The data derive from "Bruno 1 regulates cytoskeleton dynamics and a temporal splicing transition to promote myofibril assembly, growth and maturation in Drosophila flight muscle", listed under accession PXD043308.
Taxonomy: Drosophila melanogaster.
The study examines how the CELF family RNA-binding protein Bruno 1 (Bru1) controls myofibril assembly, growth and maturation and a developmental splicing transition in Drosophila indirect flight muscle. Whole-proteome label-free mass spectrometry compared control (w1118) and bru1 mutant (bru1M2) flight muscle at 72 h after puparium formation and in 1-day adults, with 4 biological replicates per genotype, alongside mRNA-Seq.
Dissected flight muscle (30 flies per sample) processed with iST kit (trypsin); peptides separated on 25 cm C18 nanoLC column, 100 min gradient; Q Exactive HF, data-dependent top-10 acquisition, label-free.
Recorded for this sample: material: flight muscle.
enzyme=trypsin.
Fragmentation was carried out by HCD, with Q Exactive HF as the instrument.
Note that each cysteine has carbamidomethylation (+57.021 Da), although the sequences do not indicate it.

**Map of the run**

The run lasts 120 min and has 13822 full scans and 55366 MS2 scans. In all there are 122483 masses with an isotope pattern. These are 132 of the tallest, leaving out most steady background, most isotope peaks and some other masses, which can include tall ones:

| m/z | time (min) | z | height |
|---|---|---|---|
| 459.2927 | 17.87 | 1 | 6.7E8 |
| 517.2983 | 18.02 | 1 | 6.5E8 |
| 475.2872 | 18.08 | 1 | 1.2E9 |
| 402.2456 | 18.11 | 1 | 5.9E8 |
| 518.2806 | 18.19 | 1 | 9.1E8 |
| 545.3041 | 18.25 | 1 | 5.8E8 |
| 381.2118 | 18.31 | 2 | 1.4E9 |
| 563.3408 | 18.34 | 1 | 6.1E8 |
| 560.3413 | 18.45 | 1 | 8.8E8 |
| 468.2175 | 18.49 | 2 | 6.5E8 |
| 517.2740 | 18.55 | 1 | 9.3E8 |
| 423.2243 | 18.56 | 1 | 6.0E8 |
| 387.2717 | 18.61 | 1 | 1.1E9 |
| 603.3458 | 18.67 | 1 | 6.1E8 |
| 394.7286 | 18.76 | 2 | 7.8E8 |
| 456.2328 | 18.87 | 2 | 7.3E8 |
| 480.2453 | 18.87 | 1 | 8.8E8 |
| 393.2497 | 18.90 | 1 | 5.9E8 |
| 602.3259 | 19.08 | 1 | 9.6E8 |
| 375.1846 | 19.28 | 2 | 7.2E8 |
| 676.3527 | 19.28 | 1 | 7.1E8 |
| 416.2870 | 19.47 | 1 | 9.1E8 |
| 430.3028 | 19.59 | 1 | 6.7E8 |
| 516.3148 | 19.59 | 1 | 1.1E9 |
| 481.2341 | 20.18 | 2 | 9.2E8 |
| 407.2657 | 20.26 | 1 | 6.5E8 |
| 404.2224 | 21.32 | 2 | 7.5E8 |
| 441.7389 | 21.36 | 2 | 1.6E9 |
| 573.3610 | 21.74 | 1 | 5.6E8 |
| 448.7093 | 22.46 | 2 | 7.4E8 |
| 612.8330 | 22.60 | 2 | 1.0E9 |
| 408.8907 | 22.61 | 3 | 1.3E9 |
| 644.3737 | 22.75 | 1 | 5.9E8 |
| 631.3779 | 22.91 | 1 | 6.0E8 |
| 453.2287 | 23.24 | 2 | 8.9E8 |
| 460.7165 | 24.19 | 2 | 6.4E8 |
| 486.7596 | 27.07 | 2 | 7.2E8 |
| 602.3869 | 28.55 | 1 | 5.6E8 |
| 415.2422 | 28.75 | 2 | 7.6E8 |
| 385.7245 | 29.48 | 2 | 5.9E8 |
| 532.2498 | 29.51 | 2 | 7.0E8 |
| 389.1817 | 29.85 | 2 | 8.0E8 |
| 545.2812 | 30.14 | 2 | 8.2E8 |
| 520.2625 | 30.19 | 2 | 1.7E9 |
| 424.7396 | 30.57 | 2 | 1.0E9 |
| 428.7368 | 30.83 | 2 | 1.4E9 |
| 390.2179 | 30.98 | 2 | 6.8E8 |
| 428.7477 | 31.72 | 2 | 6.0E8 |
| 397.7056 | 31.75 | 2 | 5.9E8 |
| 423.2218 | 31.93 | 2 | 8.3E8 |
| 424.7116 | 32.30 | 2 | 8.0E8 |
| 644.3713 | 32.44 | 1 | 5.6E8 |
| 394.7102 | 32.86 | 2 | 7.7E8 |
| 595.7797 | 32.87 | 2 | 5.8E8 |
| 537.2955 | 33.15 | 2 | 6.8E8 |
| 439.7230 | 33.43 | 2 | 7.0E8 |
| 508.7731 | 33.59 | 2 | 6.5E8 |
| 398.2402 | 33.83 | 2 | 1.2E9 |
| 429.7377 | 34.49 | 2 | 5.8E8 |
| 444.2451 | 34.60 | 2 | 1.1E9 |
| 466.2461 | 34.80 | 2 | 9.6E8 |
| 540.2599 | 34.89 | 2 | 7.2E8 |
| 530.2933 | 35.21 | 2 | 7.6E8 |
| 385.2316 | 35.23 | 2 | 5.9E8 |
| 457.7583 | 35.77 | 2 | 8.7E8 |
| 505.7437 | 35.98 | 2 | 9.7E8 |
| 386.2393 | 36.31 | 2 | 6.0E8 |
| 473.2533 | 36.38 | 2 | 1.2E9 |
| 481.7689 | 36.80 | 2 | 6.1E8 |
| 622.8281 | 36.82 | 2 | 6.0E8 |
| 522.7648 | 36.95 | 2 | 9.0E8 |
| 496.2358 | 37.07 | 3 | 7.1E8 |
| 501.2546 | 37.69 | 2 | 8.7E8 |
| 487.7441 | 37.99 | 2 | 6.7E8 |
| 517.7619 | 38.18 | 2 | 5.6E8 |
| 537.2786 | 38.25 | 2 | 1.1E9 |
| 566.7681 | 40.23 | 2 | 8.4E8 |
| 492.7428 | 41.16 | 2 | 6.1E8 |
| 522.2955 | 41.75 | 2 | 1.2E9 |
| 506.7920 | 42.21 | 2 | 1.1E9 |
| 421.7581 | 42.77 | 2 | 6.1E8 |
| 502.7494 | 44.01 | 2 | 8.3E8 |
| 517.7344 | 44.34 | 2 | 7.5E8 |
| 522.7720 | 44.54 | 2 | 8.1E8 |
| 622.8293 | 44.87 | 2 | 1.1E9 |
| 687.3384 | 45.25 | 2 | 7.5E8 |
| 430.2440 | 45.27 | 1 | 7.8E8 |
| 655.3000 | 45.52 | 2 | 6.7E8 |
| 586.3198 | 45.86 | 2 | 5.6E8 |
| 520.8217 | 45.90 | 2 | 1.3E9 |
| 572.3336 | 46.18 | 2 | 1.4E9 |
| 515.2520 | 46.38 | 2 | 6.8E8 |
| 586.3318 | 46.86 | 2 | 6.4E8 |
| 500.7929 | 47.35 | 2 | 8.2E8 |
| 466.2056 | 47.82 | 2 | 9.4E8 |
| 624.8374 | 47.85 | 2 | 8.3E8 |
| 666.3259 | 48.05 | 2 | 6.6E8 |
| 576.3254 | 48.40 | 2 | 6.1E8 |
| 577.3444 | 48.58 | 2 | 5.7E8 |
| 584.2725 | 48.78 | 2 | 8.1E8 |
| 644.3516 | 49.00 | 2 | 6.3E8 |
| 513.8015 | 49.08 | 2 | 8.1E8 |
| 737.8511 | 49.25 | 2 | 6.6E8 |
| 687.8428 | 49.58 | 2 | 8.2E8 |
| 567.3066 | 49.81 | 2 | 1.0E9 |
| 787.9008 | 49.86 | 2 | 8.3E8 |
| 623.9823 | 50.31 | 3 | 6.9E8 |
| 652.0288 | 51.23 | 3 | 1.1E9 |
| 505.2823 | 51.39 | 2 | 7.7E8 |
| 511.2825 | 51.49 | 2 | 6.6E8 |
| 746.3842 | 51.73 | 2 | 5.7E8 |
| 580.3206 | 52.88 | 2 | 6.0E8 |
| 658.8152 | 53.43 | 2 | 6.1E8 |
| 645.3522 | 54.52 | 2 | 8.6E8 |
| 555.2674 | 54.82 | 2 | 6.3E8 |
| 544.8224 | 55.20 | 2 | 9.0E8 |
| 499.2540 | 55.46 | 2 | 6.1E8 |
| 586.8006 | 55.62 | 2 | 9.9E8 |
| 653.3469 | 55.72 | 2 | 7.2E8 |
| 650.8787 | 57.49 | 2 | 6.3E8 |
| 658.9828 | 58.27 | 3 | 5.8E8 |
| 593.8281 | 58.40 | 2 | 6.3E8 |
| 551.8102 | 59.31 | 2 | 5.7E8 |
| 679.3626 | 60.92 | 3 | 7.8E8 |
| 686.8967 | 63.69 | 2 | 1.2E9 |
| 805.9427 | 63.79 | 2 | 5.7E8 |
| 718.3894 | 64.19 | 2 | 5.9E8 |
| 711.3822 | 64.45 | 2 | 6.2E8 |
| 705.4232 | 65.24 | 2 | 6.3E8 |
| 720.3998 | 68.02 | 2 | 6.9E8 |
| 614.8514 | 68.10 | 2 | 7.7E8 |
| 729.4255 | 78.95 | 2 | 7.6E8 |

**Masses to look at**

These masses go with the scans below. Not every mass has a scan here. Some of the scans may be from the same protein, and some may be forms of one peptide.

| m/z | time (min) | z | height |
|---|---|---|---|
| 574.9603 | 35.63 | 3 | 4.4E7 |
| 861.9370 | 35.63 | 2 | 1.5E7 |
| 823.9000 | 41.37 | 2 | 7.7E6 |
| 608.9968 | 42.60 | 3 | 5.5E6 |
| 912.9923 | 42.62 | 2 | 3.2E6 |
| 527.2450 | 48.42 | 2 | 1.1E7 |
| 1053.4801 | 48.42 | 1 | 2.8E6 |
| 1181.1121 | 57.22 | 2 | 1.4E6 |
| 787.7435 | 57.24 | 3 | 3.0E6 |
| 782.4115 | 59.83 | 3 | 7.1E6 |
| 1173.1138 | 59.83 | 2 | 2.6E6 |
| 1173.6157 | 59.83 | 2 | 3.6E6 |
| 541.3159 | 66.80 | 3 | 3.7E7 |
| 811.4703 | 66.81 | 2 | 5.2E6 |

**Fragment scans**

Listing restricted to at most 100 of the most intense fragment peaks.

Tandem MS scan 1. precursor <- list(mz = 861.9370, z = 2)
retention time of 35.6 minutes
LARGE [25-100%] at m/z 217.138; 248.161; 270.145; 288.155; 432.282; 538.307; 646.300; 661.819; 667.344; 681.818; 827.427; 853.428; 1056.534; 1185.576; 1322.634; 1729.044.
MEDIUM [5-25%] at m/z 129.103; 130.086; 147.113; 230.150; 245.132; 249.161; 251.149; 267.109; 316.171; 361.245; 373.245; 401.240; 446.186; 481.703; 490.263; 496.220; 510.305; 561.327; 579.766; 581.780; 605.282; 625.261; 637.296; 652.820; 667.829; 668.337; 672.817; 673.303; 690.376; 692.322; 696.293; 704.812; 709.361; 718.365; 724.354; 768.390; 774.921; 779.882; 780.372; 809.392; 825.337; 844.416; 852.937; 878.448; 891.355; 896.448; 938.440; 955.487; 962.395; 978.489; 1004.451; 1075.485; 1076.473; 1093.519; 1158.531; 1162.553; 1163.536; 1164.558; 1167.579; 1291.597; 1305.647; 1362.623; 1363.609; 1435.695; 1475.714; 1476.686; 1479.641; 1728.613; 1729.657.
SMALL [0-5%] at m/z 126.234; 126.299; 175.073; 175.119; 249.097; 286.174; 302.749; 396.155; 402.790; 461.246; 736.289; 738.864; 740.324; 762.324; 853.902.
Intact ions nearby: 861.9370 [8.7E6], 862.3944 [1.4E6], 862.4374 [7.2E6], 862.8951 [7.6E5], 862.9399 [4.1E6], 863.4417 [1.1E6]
Possible peptides:
1) SSIIHETQHEEALTK 0.99
Assignments: y1-H2O+ at 129.10, y1-NH3+ at 130.09, y1+ at 147.11, b2+ at 175.07, y2-H2O+ at 230.15, y2+ at 248.16, internal-HE-H2O at 249.10, internal-IH at 251.15, internal-HE at 267.11, b3-H2O+ at 270.15, internal-ALT at 286.17, b3+ at 288.16, y3+ at 361.25, a4+ at 373.25, b4+ at 401.24, y4+ at 432.28, y5+ at 561.33, b10++ at 581.78, b11-H2O++ at 637.30, b11++ at 646.30, y11-H2O++ at 652.82, y11++ at 661.82, b6+ at 667.34, b12-H2O++ at 672.82, b12-NH3++ at 673.30, b12++ at 681.82, y12-H2O++ at 709.36, y12++ at 718.37, b7+ at 768.39, b14-H2O++ at 779.88, b14-NH3++ at 780.37, y7+ at 827.43, p-H2O++ at 852.94, p-NH3++ at 853.43, b8+ at 896.45, y8+ at 955.49, y9+ at 1056.53, b10+ at 1162.55, y10+ at 1185.58, b11+ at 1291.60, y11+ at 1322.63, b12+ at 1362.62, b13+ at 1475.71

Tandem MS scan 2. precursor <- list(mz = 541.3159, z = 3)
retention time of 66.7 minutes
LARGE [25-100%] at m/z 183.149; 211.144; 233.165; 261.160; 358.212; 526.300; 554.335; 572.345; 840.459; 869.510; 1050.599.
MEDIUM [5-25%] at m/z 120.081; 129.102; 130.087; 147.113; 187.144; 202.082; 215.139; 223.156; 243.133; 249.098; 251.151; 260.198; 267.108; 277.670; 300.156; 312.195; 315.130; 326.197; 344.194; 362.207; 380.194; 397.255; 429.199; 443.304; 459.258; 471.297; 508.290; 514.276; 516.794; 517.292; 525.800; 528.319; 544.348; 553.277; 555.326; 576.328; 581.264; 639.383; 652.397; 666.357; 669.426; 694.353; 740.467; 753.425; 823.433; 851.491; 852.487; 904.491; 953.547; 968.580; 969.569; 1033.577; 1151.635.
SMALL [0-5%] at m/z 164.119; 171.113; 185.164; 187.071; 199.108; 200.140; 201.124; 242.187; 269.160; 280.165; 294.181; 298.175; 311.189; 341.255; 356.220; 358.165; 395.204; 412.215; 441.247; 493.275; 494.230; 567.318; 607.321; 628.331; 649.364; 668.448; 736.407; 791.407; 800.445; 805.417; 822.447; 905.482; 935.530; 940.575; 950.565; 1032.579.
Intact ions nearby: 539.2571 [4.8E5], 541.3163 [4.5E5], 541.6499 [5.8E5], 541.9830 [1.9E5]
Possible peptides:
1) PIFLTPLSNLEHLK 0.99
Assignments: Imm-F at 120.08, y1-H2O+ at 129.10, y1-NH3+ at 130.09, y1+ at 147.11, internal-TP-CO at 171.11, a2+ at 183.15, internal-LT-CO at 187.14, internal-TP at 199.11, internal-LS at 201.12, internal-SN at 202.08, b2+ at 211.14, internal-LT at 215.14, internal-HL-CO at 223.16, internal-IF-CO at 233.17, y2-H2O+ at 242.19, internal-LE at 243.13, internal-EH-H2O at 249.10, internal-HL at 251.15, y2+ at 260.20, internal-IF at 261.16, internal-EH at 267.11, internal-PLS-H2O at 280.17, internal-LTP-H2O at 294.18, internal-PLS at 298.18, y5-H2O++ at 311.19, internal-LTP at 312.20, internal-FLT-H2O at 344.19, b3+ at 358.21, internal-FLT at 362.21, internal-LEH at 380.19, y3+ at 397.26, y7-NH3++ at 412.22, a4+ at 443.30, internal-FLTP at 459.26, b4+ at 471.30, internal-LEHL at 493.28, y4-H2O+ at 508.29, y9-H2O++ at 516.79, y9-NH3++ at 517.29, y9++ at 525.80, y4+ at 526.30, a5+ at 544.35, b5-H2O+ at 554.34, y10-H2O++ at 567.32, b5+ at 572.35, y10++ at 576.33, y5+ at 639.38, y6-NH3+ at 736.41, y6+ at 753.43, y7-H2O+ at 822.45, y7-NH3+ at 823.43, y7+ at 840.46, b8+ at 869.51, y8-H2O+ at 935.53, y8+ at 953.55, y9-H2O+ at 1032.58, y9-NH3+ at 1033.58, y9+ at 1050.60, y10+ at 1151.64

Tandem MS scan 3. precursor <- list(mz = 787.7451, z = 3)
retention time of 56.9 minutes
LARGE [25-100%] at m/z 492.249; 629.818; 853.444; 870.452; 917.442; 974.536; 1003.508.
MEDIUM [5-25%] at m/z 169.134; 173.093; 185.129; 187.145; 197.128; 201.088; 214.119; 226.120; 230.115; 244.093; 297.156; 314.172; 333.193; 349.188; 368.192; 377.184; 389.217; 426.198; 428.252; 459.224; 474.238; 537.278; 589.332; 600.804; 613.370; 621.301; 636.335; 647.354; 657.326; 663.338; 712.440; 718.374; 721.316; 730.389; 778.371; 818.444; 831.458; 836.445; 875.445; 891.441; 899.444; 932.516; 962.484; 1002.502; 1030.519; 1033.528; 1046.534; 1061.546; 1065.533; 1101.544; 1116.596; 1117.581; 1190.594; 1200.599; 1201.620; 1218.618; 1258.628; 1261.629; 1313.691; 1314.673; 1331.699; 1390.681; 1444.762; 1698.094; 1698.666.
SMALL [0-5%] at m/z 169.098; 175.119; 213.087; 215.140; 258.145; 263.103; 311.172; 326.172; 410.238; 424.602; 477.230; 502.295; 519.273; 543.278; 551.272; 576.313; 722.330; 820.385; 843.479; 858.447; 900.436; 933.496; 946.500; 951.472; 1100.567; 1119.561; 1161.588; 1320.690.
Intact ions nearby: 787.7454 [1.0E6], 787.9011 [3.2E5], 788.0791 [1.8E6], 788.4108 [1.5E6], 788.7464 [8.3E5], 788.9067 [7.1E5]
Possible peptides:
1) VNEGAPVHLEATLIPVNDPTM(+15.99)K 0.90
Assignments: b2+ at 214.12, internal-GAP at 226.12, internal-PVN at 311.17, internal-LEA at 314.17, y3-H2O+ at 377.18, internal-PVND at 426.20, y4-CH4SO+ at 428.25, y8++ at 459.22, y4-H2O+ at 474.24, y4+ at 492.25, y5-CH4SO+ at 543.28, internal-PVHLE at 576.31, b12-H2O++ at 600.80, internal-PVHLEA at 647.35, y6+ at 721.32, y7+ at 820.39, y8-CH4SO+ at 853.44, y8-H2O+ at 899.44, y8+ at 917.44, y9+ at 1030.52, b10+ at 1046.53, y20-H2O++ at 1065.53, b11+ at 1117.58, b12-H2O+ at 1200.60, b12+ at 1218.62, b13-H2O+ at 1313.69, b13-NH3+ at 1314.67, b13+ at 1331.70, b14+ at 1444.76

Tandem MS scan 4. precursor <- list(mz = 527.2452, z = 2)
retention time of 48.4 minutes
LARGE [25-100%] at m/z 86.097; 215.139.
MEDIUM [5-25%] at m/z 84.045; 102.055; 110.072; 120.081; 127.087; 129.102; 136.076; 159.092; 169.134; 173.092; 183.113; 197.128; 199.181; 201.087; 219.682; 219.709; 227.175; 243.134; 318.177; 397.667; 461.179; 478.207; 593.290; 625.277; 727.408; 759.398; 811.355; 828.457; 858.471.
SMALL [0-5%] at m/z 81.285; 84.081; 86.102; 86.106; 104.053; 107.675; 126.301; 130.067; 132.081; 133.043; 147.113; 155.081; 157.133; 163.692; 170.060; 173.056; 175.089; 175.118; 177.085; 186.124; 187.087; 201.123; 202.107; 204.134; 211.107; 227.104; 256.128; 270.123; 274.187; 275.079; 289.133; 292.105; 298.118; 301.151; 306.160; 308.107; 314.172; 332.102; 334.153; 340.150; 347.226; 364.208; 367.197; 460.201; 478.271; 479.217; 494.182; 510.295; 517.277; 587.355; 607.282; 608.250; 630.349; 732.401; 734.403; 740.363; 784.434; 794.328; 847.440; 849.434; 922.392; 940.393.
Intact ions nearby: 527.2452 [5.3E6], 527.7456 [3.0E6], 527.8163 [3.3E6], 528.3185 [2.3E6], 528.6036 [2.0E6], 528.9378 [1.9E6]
Possible peptides:
1) IEWFCNGK 0.99
Assignments: Imm-E-H2O at 84.05, Imm-K-NH3 at 84.08, Imm-L/I at 86.10, Imm-E at 102.06, Imm-F at 120.08, y1-H2O+ at 129.10, Imm-C(cam) at 133.04, y1+ at 147.11, Imm-W at 159.09, y2-H2O+ at 186.12, y2+ at 204.13, a2+ at 215.14, b2+ at 243.13, internal-CN at 275.08, y3-NH3+ at 301.15, internal-WF-CO at 306.16, internal-FC at 308.11, y3+ at 318.18, internal-CNG at 332.10, internal-WF at 334.15, y6-NH3++ at 397.67, y4-H2O+ at 460.20, y4-NH3+ at 461.18, y4+ at 478.21, internal-WFC at 494.18, y5-NH3+ at 608.25, y5+ at 625.28, y6-NH3+ at 794.33, y6+ at 811.36, y7-H2O+ at 922.39, y7+ at 940.39

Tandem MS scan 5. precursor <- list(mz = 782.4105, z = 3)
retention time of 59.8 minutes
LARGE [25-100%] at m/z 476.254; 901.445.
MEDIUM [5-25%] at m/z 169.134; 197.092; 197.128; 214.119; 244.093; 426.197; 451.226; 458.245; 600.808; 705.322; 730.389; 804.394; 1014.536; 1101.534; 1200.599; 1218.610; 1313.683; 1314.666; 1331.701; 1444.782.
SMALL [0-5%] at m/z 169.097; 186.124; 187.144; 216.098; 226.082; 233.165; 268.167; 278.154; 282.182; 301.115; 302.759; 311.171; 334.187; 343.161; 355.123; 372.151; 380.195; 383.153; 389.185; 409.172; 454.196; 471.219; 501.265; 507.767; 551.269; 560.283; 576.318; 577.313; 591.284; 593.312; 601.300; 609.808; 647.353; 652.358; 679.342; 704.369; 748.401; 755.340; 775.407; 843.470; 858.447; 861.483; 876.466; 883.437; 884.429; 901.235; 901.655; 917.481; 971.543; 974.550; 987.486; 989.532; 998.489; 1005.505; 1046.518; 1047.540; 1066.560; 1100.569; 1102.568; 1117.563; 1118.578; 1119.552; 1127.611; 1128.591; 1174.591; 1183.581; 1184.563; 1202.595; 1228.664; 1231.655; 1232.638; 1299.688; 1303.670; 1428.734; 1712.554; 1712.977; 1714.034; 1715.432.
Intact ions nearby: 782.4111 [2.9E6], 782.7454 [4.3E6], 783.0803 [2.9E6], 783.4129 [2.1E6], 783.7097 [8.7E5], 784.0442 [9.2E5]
Relative to scan 3, the neutral mass is about 16.00 Da lighter. Shared peaks include that scan's b2+, b10+, b11+, b12+, b13+ and b14+. Shifted by that mass, divided by the ion's charge: scan 3's y4+ to 476.25, y6+ to 705.32, y8+ to 901.45, y8++ to 451.23, y9+ to 1014.54.
Possible peptides:
1) VNEGAPVHLEATLIPVNDPTMK 0.99
Assignments: internal-AP at 169.10, internal-PV-CO at 169.13, a2+ at 186.12, b2-NH3+ at 197.09, internal-PV at 197.13, b2+ at 214.12, internal-NE-CO at 216.10, internal-NE-H2O at 226.08, internal-NE at 244.09, internal-APV at 268.17, y2+ at 278.15, internal-NEG at 301.12, internal-PVN at 311.17, internal-PVH at 334.19, b3+ at 343.16, internal-NEGA at 372.15, internal-HLE at 380.20, b4-NH3+ at 383.15, internal-PVND at 426.20, y8++ at 451.23, b5-NH3+ at 454.20, y4-H2O+ at 458.25, b5+ at 471.22, y4+ at 476.25, y9++ at 507.77, internal-PVHLE at 576.32, y5+ at 591.28, b12-H2O++ at 600.81, b12-NH3++ at 601.30, b12++ at 609.81, internal-PVHLEA at 647.35, y6+ at 705.32, b8+ at 804.39, y8-H2O+ at 883.44, y8-NH3+ at 884.43, y8+ at 901.45, b9+ at 917.48, y9+ at 1014.54, b10+ at 1046.52, y20++ at 1066.56, b11+ at 1117.56, y10+ at 1127.61, b12-H2O+ at 1200.60, b12+ at 1218.61, y11+ at 1228.66, y12+ at 1299.69, b13-H2O+ at 1313.68, b13-NH3+ at 1314.67, b13+ at 1331.70, y13+ at 1428.73, b14+ at 1444.78

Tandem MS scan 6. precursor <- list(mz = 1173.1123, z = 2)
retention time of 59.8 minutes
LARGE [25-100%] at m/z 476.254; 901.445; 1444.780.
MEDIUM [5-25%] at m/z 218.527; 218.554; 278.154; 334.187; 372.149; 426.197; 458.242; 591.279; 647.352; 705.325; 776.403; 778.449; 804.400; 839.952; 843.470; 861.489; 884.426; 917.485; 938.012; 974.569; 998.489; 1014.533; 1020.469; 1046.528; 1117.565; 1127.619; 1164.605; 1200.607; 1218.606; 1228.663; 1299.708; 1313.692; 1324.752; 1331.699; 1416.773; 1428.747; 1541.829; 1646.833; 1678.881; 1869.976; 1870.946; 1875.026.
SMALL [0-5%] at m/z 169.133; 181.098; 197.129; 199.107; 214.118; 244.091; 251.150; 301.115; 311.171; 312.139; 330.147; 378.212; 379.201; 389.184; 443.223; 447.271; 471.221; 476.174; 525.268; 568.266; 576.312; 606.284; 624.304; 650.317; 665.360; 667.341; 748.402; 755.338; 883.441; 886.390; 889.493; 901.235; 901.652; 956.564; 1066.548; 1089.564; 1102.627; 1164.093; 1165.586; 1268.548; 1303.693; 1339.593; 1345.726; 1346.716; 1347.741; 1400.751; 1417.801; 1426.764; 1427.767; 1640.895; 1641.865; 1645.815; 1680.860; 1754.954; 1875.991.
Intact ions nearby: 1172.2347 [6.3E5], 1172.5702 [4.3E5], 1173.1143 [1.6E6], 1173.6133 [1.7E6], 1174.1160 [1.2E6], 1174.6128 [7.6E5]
The same neutral mass as scan 5, at another charge and at about the same time. The peaks in common include scan 5's y6+, y8+, y9+, y10+, y11+, y12+, y13+ and y20++.
Possible peptides:
1) VNEGAPVHLEATLIPVNDPTMK 0.99
Assignments: internal-PV-CO at 169.13, internal-PT-H2O at 181.10, internal-PV at 197.13, internal-PT at 199.11, b2+ at 214.12, internal-NE at 244.09, internal-HL at 251.15, y2+ at 278.15, internal-NEG at 301.12, internal-PVN at 311.17, internal-PTM-H2O at 312.14, internal-PTM at 330.15, internal-PVH at 334.19, internal-NEGA at 372.15, y3+ at 379.20, internal-PVND at 426.20, a5+ at 443.22, internal-PVHL at 447.27, y4-H2O+ at 458.24, b5+ at 471.22, y4+ at 476.25, b6+ at 568.27, internal-PVHLE at 576.31, y5+ at 591.28, internal-PVNDPT at 624.30, internal-PVHLEA at 647.35, b7-NH3+ at 650.32, b7+ at 667.34, y6+ at 705.33, a8+ at 776.40, b8+ at 804.40, y15++ at 839.95, y8-H2O+ at 883.44, y8-NH3+ at 884.43, y16++ at 889.49, y8+ at 901.45, b9+ at 917.49, y17++ at 938.01, y9+ at 1014.53, b10+ at 1046.53, y20++ at 1066.55, a11+ at 1089.56, b11+ at 1117.57, y10+ at 1127.62, p-H2O++ at 1164.09, p-NH3++ at 1164.61, b12-H2O+ at 1200.61, b12+ at 1218.61, y11+ at 1228.66, y12+ at 1299.71, b13-H2O+ at 1313.69, b13+ at 1331.70, b14-H2O+ at 1426.76, b14-NH3+ at 1427.77, y13+ at 1428.75, b14+ at 1444.78, b15+ at 1541.83, b16+ at 1640.90, y15+ at 1678.88, b17+ at 1754.95, b18+ at 1869.98, y17+ at 1875.03

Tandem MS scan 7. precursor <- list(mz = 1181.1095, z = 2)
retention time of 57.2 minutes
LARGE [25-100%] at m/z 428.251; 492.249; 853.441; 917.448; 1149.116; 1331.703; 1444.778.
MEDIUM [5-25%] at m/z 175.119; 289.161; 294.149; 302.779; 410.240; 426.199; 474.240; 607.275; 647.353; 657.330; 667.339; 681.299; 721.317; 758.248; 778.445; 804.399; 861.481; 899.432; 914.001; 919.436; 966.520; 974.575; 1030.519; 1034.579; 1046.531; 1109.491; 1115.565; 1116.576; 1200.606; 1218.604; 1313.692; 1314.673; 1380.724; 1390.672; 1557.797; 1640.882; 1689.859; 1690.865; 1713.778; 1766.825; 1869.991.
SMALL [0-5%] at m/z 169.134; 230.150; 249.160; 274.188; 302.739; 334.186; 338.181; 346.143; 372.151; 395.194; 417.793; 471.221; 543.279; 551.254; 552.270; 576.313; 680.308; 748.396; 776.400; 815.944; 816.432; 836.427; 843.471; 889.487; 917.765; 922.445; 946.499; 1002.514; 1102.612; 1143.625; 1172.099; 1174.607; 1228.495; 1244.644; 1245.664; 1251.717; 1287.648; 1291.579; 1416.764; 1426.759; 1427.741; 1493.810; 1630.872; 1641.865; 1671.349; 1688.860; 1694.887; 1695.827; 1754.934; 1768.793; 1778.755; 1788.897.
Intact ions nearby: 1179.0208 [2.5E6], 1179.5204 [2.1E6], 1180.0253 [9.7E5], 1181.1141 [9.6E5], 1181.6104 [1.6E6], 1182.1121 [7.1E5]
The same neutral mass as scan 3, at another charge and at about the same time. The peaks in common include that scan's b10+, b12+, b13+, b14+, y4+, y6+, y8+ and y9+.
Possible peptides:
1) VNEGAPVHLEATLIPVNDPTM(+15.99)K 0.99
Assignments: y2-CH4SO+ at 230.15, y2+ at 294.15, internal-PVH at 334.19, internal-PTM(+15.99) at 346.14, internal-NEGA at 372.15, y3+ at 395.19, internal-PVND at 426.20, y4-CH4SO+ at 428.25, b5+ at 471.22, y4-H2O+ at 474.24, y4+ at 492.25, y5-CH4SO+ at 543.28, b6-NH3+ at 551.25, internal-PVHLE at 576.31, y5+ at 607.28, internal-PVHLEA at 647.35, b7+ at 667.34, y6+ at 721.32, a8+ at 776.40, b8+ at 804.40, y8-CH4SO+ at 853.44, y8-H2O+ at 899.43, y8+ at 917.45, y9-CH4SO+ at 966.52, y9+ at 1030.52, b10+ at 1046.53, y10+ at 1143.63, p-CH4SO++ at 1149.12, p-H2O++ at 1172.10, b12-H2O+ at 1200.61, b12+ at 1218.60, y11+ at 1244.64, b13-H2O+ at 1313.69, b13-NH3+ at 1314.67, b13+ at 1331.70, b14-H2O+ at 1426.76, b14-NH3+ at 1427.74, b14+ at 1444.78, y14-CH4SO+ at 1493.81, y14+ at 1557.80, y15-CH4SO+ at 1630.87, b16+ at 1640.88, y15+ at 1694.89, b17+ at 1754.93, b18+ at 1869.99

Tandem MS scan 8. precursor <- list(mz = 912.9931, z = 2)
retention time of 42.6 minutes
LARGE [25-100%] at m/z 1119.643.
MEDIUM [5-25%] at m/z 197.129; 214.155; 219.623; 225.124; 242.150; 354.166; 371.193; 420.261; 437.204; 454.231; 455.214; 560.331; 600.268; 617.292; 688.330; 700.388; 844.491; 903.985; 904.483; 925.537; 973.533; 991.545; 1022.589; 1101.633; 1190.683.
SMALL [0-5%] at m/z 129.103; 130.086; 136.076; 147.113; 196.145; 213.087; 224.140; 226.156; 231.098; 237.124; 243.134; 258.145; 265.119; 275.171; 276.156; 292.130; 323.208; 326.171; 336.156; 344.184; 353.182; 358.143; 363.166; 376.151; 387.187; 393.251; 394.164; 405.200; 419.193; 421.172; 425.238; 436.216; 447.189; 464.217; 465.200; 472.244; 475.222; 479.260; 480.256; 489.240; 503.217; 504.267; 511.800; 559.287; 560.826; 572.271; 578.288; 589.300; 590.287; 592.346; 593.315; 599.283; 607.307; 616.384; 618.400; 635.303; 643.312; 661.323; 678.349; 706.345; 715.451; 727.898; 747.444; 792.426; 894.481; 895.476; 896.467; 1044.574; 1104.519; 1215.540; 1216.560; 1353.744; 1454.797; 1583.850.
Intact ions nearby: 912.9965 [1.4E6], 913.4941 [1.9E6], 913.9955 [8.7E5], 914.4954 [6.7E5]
Possible peptides:
1) QLETYAPPPKPVVEEK 0.99
Assignments: y1-H2O+ at 129.10, y1-NH3+ at 130.09, Imm-Y at 136.08, y1+ at 147.11, internal-PV at 197.13, internal-ET-H2O at 213.09, a2+ at 214.16, b2-H2O+ at 224.14, b2-NH3+ at 225.12, internal-PK at 226.16, internal-ET at 231.10, internal-TY-CO at 237.12, b2+ at 242.15, internal-LE at 243.13, y2-H2O+ at 258.15, internal-TY at 265.12, y2+ at 276.16, internal-PPK at 323.21, internal-LET-H2O at 326.17, internal-TYA at 336.16, internal-LET at 344.18, b3-H2O+ at 353.18, b3-NH3+ at 354.17, b3+ at 371.19, internal-ETY-H2O at 376.15, y3-H2O+ at 387.19, internal-ETY at 394.16, y3+ at 405.20, internal-PPPK at 420.26, internal-PVVE at 425.24, b4-H2O+ at 454.23, b4-NH3+ at 455.21, internal-ETYA at 465.20, b4+ at 472.24, y4+ at 504.27, y9++ at 511.80, y10++ at 560.33, a5+ at 607.31, internal-PPPKPV at 616.38, b5-H2O+ at 617.29, internal-PPKPVV at 618.40, b5+ at 635.30, a6+ at 678.35, b6-H2O+ at 688.33, y6+ at 700.39, b6+ at 706.35, y13++ at 727.90, y14++ at 792.43, p-H2O++ at 903.99, p-NH3++ at 904.48, y8+ at 925.54, y9+ at 1022.59, y10-H2O+ at 1101.63, y10+ at 1119.64, y11+ at 1190.68, y12+ at 1353.74, y13+ at 1454.80, y14+ at 1583.85

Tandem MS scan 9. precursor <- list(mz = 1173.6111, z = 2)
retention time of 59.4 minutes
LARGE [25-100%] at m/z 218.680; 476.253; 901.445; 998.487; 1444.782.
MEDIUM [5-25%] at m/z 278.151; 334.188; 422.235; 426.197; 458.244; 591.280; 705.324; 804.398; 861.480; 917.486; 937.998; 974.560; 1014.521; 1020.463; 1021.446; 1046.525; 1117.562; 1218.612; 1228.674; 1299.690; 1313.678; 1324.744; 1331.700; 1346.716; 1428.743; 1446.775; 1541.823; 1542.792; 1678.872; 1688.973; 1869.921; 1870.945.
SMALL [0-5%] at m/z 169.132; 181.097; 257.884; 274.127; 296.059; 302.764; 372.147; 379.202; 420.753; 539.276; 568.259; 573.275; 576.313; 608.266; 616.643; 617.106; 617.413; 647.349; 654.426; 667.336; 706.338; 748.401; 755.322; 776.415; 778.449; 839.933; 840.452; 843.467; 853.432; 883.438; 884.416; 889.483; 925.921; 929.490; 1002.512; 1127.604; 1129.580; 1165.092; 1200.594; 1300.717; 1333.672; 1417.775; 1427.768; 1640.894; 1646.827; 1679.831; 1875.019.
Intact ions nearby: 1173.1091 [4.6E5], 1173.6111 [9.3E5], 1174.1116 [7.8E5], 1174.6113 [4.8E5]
Possible peptides:
1) VNEGAPVHLEATLIPVNDPTMK picked at isotope +1 0.99
Assignments: y2+ at 278.15, internal-PVH at 334.19, y3+ at 379.20, internal-PVND at 426.20, y4-H2O+ at 458.24, y4+ at 476.25, y5-H2O+ at 573.28, internal-PVHLE at 576.31, y5+ at 591.28, internal-PVHLEA at 647.35, b7+ at 667.34, y6+ at 705.32, b8+ at 804.40, y15++ at 839.93, y8-H2O+ at 883.44, y8-NH3+ at 884.42, y16++ at 889.48, y8+ at 901.45, b9+ at 917.49, y17-NH3++ at 929.49, y17++ at 938.00, y9+ at 1014.52, b10+ at 1046.53, b11+ at 1117.56, y10+ at 1127.60, b12-H2O+ at 1200.59, b12+ at 1218.61, y11+ at 1228.67, y12+ at 1299.69, b13-H2O+ at 1313.68, b13+ at 1331.70, b14-NH3+ at 1427.77, y13+ at 1428.74, b14+ at 1444.78, b15+ at 1541.82, b16+ at 1640.89, y15+ at 1678.87, y17+ at 1875.02

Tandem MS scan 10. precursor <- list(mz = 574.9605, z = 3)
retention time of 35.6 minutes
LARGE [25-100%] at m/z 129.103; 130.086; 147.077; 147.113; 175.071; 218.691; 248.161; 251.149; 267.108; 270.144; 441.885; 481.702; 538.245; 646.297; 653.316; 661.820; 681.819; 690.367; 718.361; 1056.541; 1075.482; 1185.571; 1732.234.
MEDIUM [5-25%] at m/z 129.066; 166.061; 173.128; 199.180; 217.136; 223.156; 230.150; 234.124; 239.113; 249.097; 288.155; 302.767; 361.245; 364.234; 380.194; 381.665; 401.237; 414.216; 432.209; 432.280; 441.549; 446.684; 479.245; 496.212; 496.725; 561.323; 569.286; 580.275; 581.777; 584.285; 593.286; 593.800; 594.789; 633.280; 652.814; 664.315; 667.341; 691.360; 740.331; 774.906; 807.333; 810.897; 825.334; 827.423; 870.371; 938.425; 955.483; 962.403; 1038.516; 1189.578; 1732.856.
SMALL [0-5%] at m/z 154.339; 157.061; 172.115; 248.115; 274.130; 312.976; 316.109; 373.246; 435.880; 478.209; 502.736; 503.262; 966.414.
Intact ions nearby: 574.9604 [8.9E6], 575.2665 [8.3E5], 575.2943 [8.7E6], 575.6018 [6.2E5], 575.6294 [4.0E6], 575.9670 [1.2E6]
The same neutral mass as scan 1, in a different charge state and at about the same time. The peaks in common include that scan's y4+, y5+, y7+, y8+, y9+, y10+, y11++ and y12++.
Possible peptides:
1) SSIIHETQHEEALTK 0.99
Assignments: y1-H2O+ at 129.10, y1-NH3+ at 130.09, a2+ at 147.08, y1+ at 147.11, b2-H2O+ at 157.06, b2+ at 175.07, internal-IH-CO at 223.16, y2-H2O+ at 230.15, internal-HE-CO at 239.11, y2+ at 248.16, internal-HE-H2O at 249.10, internal-IH at 251.15, internal-HE at 267.11, b3-H2O+ at 270.14, b3+ at 288.16, y3+ at 361.25, internal-IIH at 364.23, a4+ at 373.25, internal-IHE at 380.19, b4+ at 401.24, y7++ at 414.22, y4+ at 432.28, y12+++ at 479.25, internal-HETQ at 496.21, y5+ at 561.32, p-NH3+++ at 569.29, b10++ at 581.78, y10-H2O++ at 584.29, y10++ at 593.29, b11++ at 646.30, y11-H2O++ at 652.81, y11-NH3++ at 653.32, y11++ at 661.82, b6+ at 667.34, b12++ at 681.82, y6+ at 690.37, y12++ at 718.36, y13++ at 774.91, y7+ at 827.42, y8+ at 955.48, y9-H2O+ at 1038.52, y9+ at 1056.54, y10+ at 1185.57

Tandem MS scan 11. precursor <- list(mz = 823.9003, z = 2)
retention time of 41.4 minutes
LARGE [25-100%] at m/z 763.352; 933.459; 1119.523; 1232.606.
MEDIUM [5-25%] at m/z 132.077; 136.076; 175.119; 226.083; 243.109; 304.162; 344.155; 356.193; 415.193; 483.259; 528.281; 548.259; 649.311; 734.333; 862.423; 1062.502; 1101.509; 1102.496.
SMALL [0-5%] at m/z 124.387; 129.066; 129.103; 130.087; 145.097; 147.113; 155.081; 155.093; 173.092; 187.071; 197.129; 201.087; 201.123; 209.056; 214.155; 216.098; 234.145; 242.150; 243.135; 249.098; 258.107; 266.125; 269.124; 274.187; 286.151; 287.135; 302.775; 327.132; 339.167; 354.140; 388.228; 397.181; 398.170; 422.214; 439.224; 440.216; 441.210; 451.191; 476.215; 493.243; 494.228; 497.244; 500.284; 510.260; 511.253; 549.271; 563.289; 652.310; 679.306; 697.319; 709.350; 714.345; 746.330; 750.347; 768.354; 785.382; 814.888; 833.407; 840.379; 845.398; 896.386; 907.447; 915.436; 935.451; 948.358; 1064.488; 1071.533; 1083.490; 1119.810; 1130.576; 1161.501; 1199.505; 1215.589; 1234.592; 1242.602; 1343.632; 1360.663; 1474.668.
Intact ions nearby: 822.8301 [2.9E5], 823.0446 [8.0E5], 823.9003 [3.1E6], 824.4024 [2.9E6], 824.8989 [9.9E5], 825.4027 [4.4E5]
Possible peptides:
1) ATNQLGEAVNTCNVR 0.99
Assignments: a2+ at 145.10, b2-H2O+ at 155.08, b2+ at 173.09, y1+ at 175.12, internal-GE at 187.07, internal-EA at 201.09, internal-QL-CO at 214.16, internal-TN at 216.10, internal-QL at 242.15, internal-NQ at 243.11, internal-GEA at 258.11, b3-H2O+ at 269.12, y2+ at 274.19, b3+ at 287.14, internal-TNQ at 344.16, internal-NQL at 356.19, y3+ at 388.23, b4-H2O+ at 397.18, b4-NH3+ at 398.17, b4+ at 415.19, a5+ at 500.28, b5-NH3+ at 511.25, b5+ at 528.28, y4+ at 548.26, y5+ at 649.31, b7-NH3+ at 697.32, b7+ at 714.35, y6-NH3+ at 746.33, y6+ at 763.35, b8-NH3+ at 768.35, b8+ at 785.38, p-H2O++ at 814.89, y7-NH3+ at 845.40, y7+ at 862.42, y8+ at 933.46, y9+ at 1062.50, y10-H2O+ at 1101.51, y10-NH3+ at 1102.50, y10+ at 1119.52, y11-NH3+ at 1215.59, y11+ at 1232.61, y12-NH3+ at 1343.63, y12+ at 1360.66

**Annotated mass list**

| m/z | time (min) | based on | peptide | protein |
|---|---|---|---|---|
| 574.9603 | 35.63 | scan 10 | SSIIHETQHEEALTK | sls |
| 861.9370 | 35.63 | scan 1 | SSIIHETQHEEALTK | sls |
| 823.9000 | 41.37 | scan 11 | ATNQLGEAVNTCNVR | sls |
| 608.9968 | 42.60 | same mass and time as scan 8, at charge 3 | QLETYAPPPKPVVEEK | sls |
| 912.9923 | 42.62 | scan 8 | QLETYAPPPKPVVEEK | sls |
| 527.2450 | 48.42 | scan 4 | IEWFCNGK | sls |
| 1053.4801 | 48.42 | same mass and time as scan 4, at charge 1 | IEWFCNGK | sls |
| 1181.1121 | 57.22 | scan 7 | VNEGAPVHLEATLIPVNDPTM(+15.99)K | sls |
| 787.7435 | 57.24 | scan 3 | VNEGAPVHLEATLIPVNDPTM(+15.99)K | sls |
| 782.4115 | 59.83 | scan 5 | VNEGAPVHLEATLIPVNDPTMK | sls |
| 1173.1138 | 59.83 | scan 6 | VNEGAPVHLEATLIPVNDPTMK | sls |
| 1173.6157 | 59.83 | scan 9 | VNEGAPVHLEATLIPVNDPTMK picked at isotope +1 | sls |
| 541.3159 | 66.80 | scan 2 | PIFLTPLSNLEHLK | sls |
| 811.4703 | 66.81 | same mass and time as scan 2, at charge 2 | PIFLTPLSNLEHLK | sls |

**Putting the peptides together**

- Scans 1, 2, 3, 4, 5, 6, 7, 8, 9, 10 and 11: 6 peptides of Titin (sls, Q9I7U4). These scans cover residues 1920-1934, 1969-1990, 2070-2085, 2089-2102, 2123-2130 and 2166-2180 of its 18141 residues.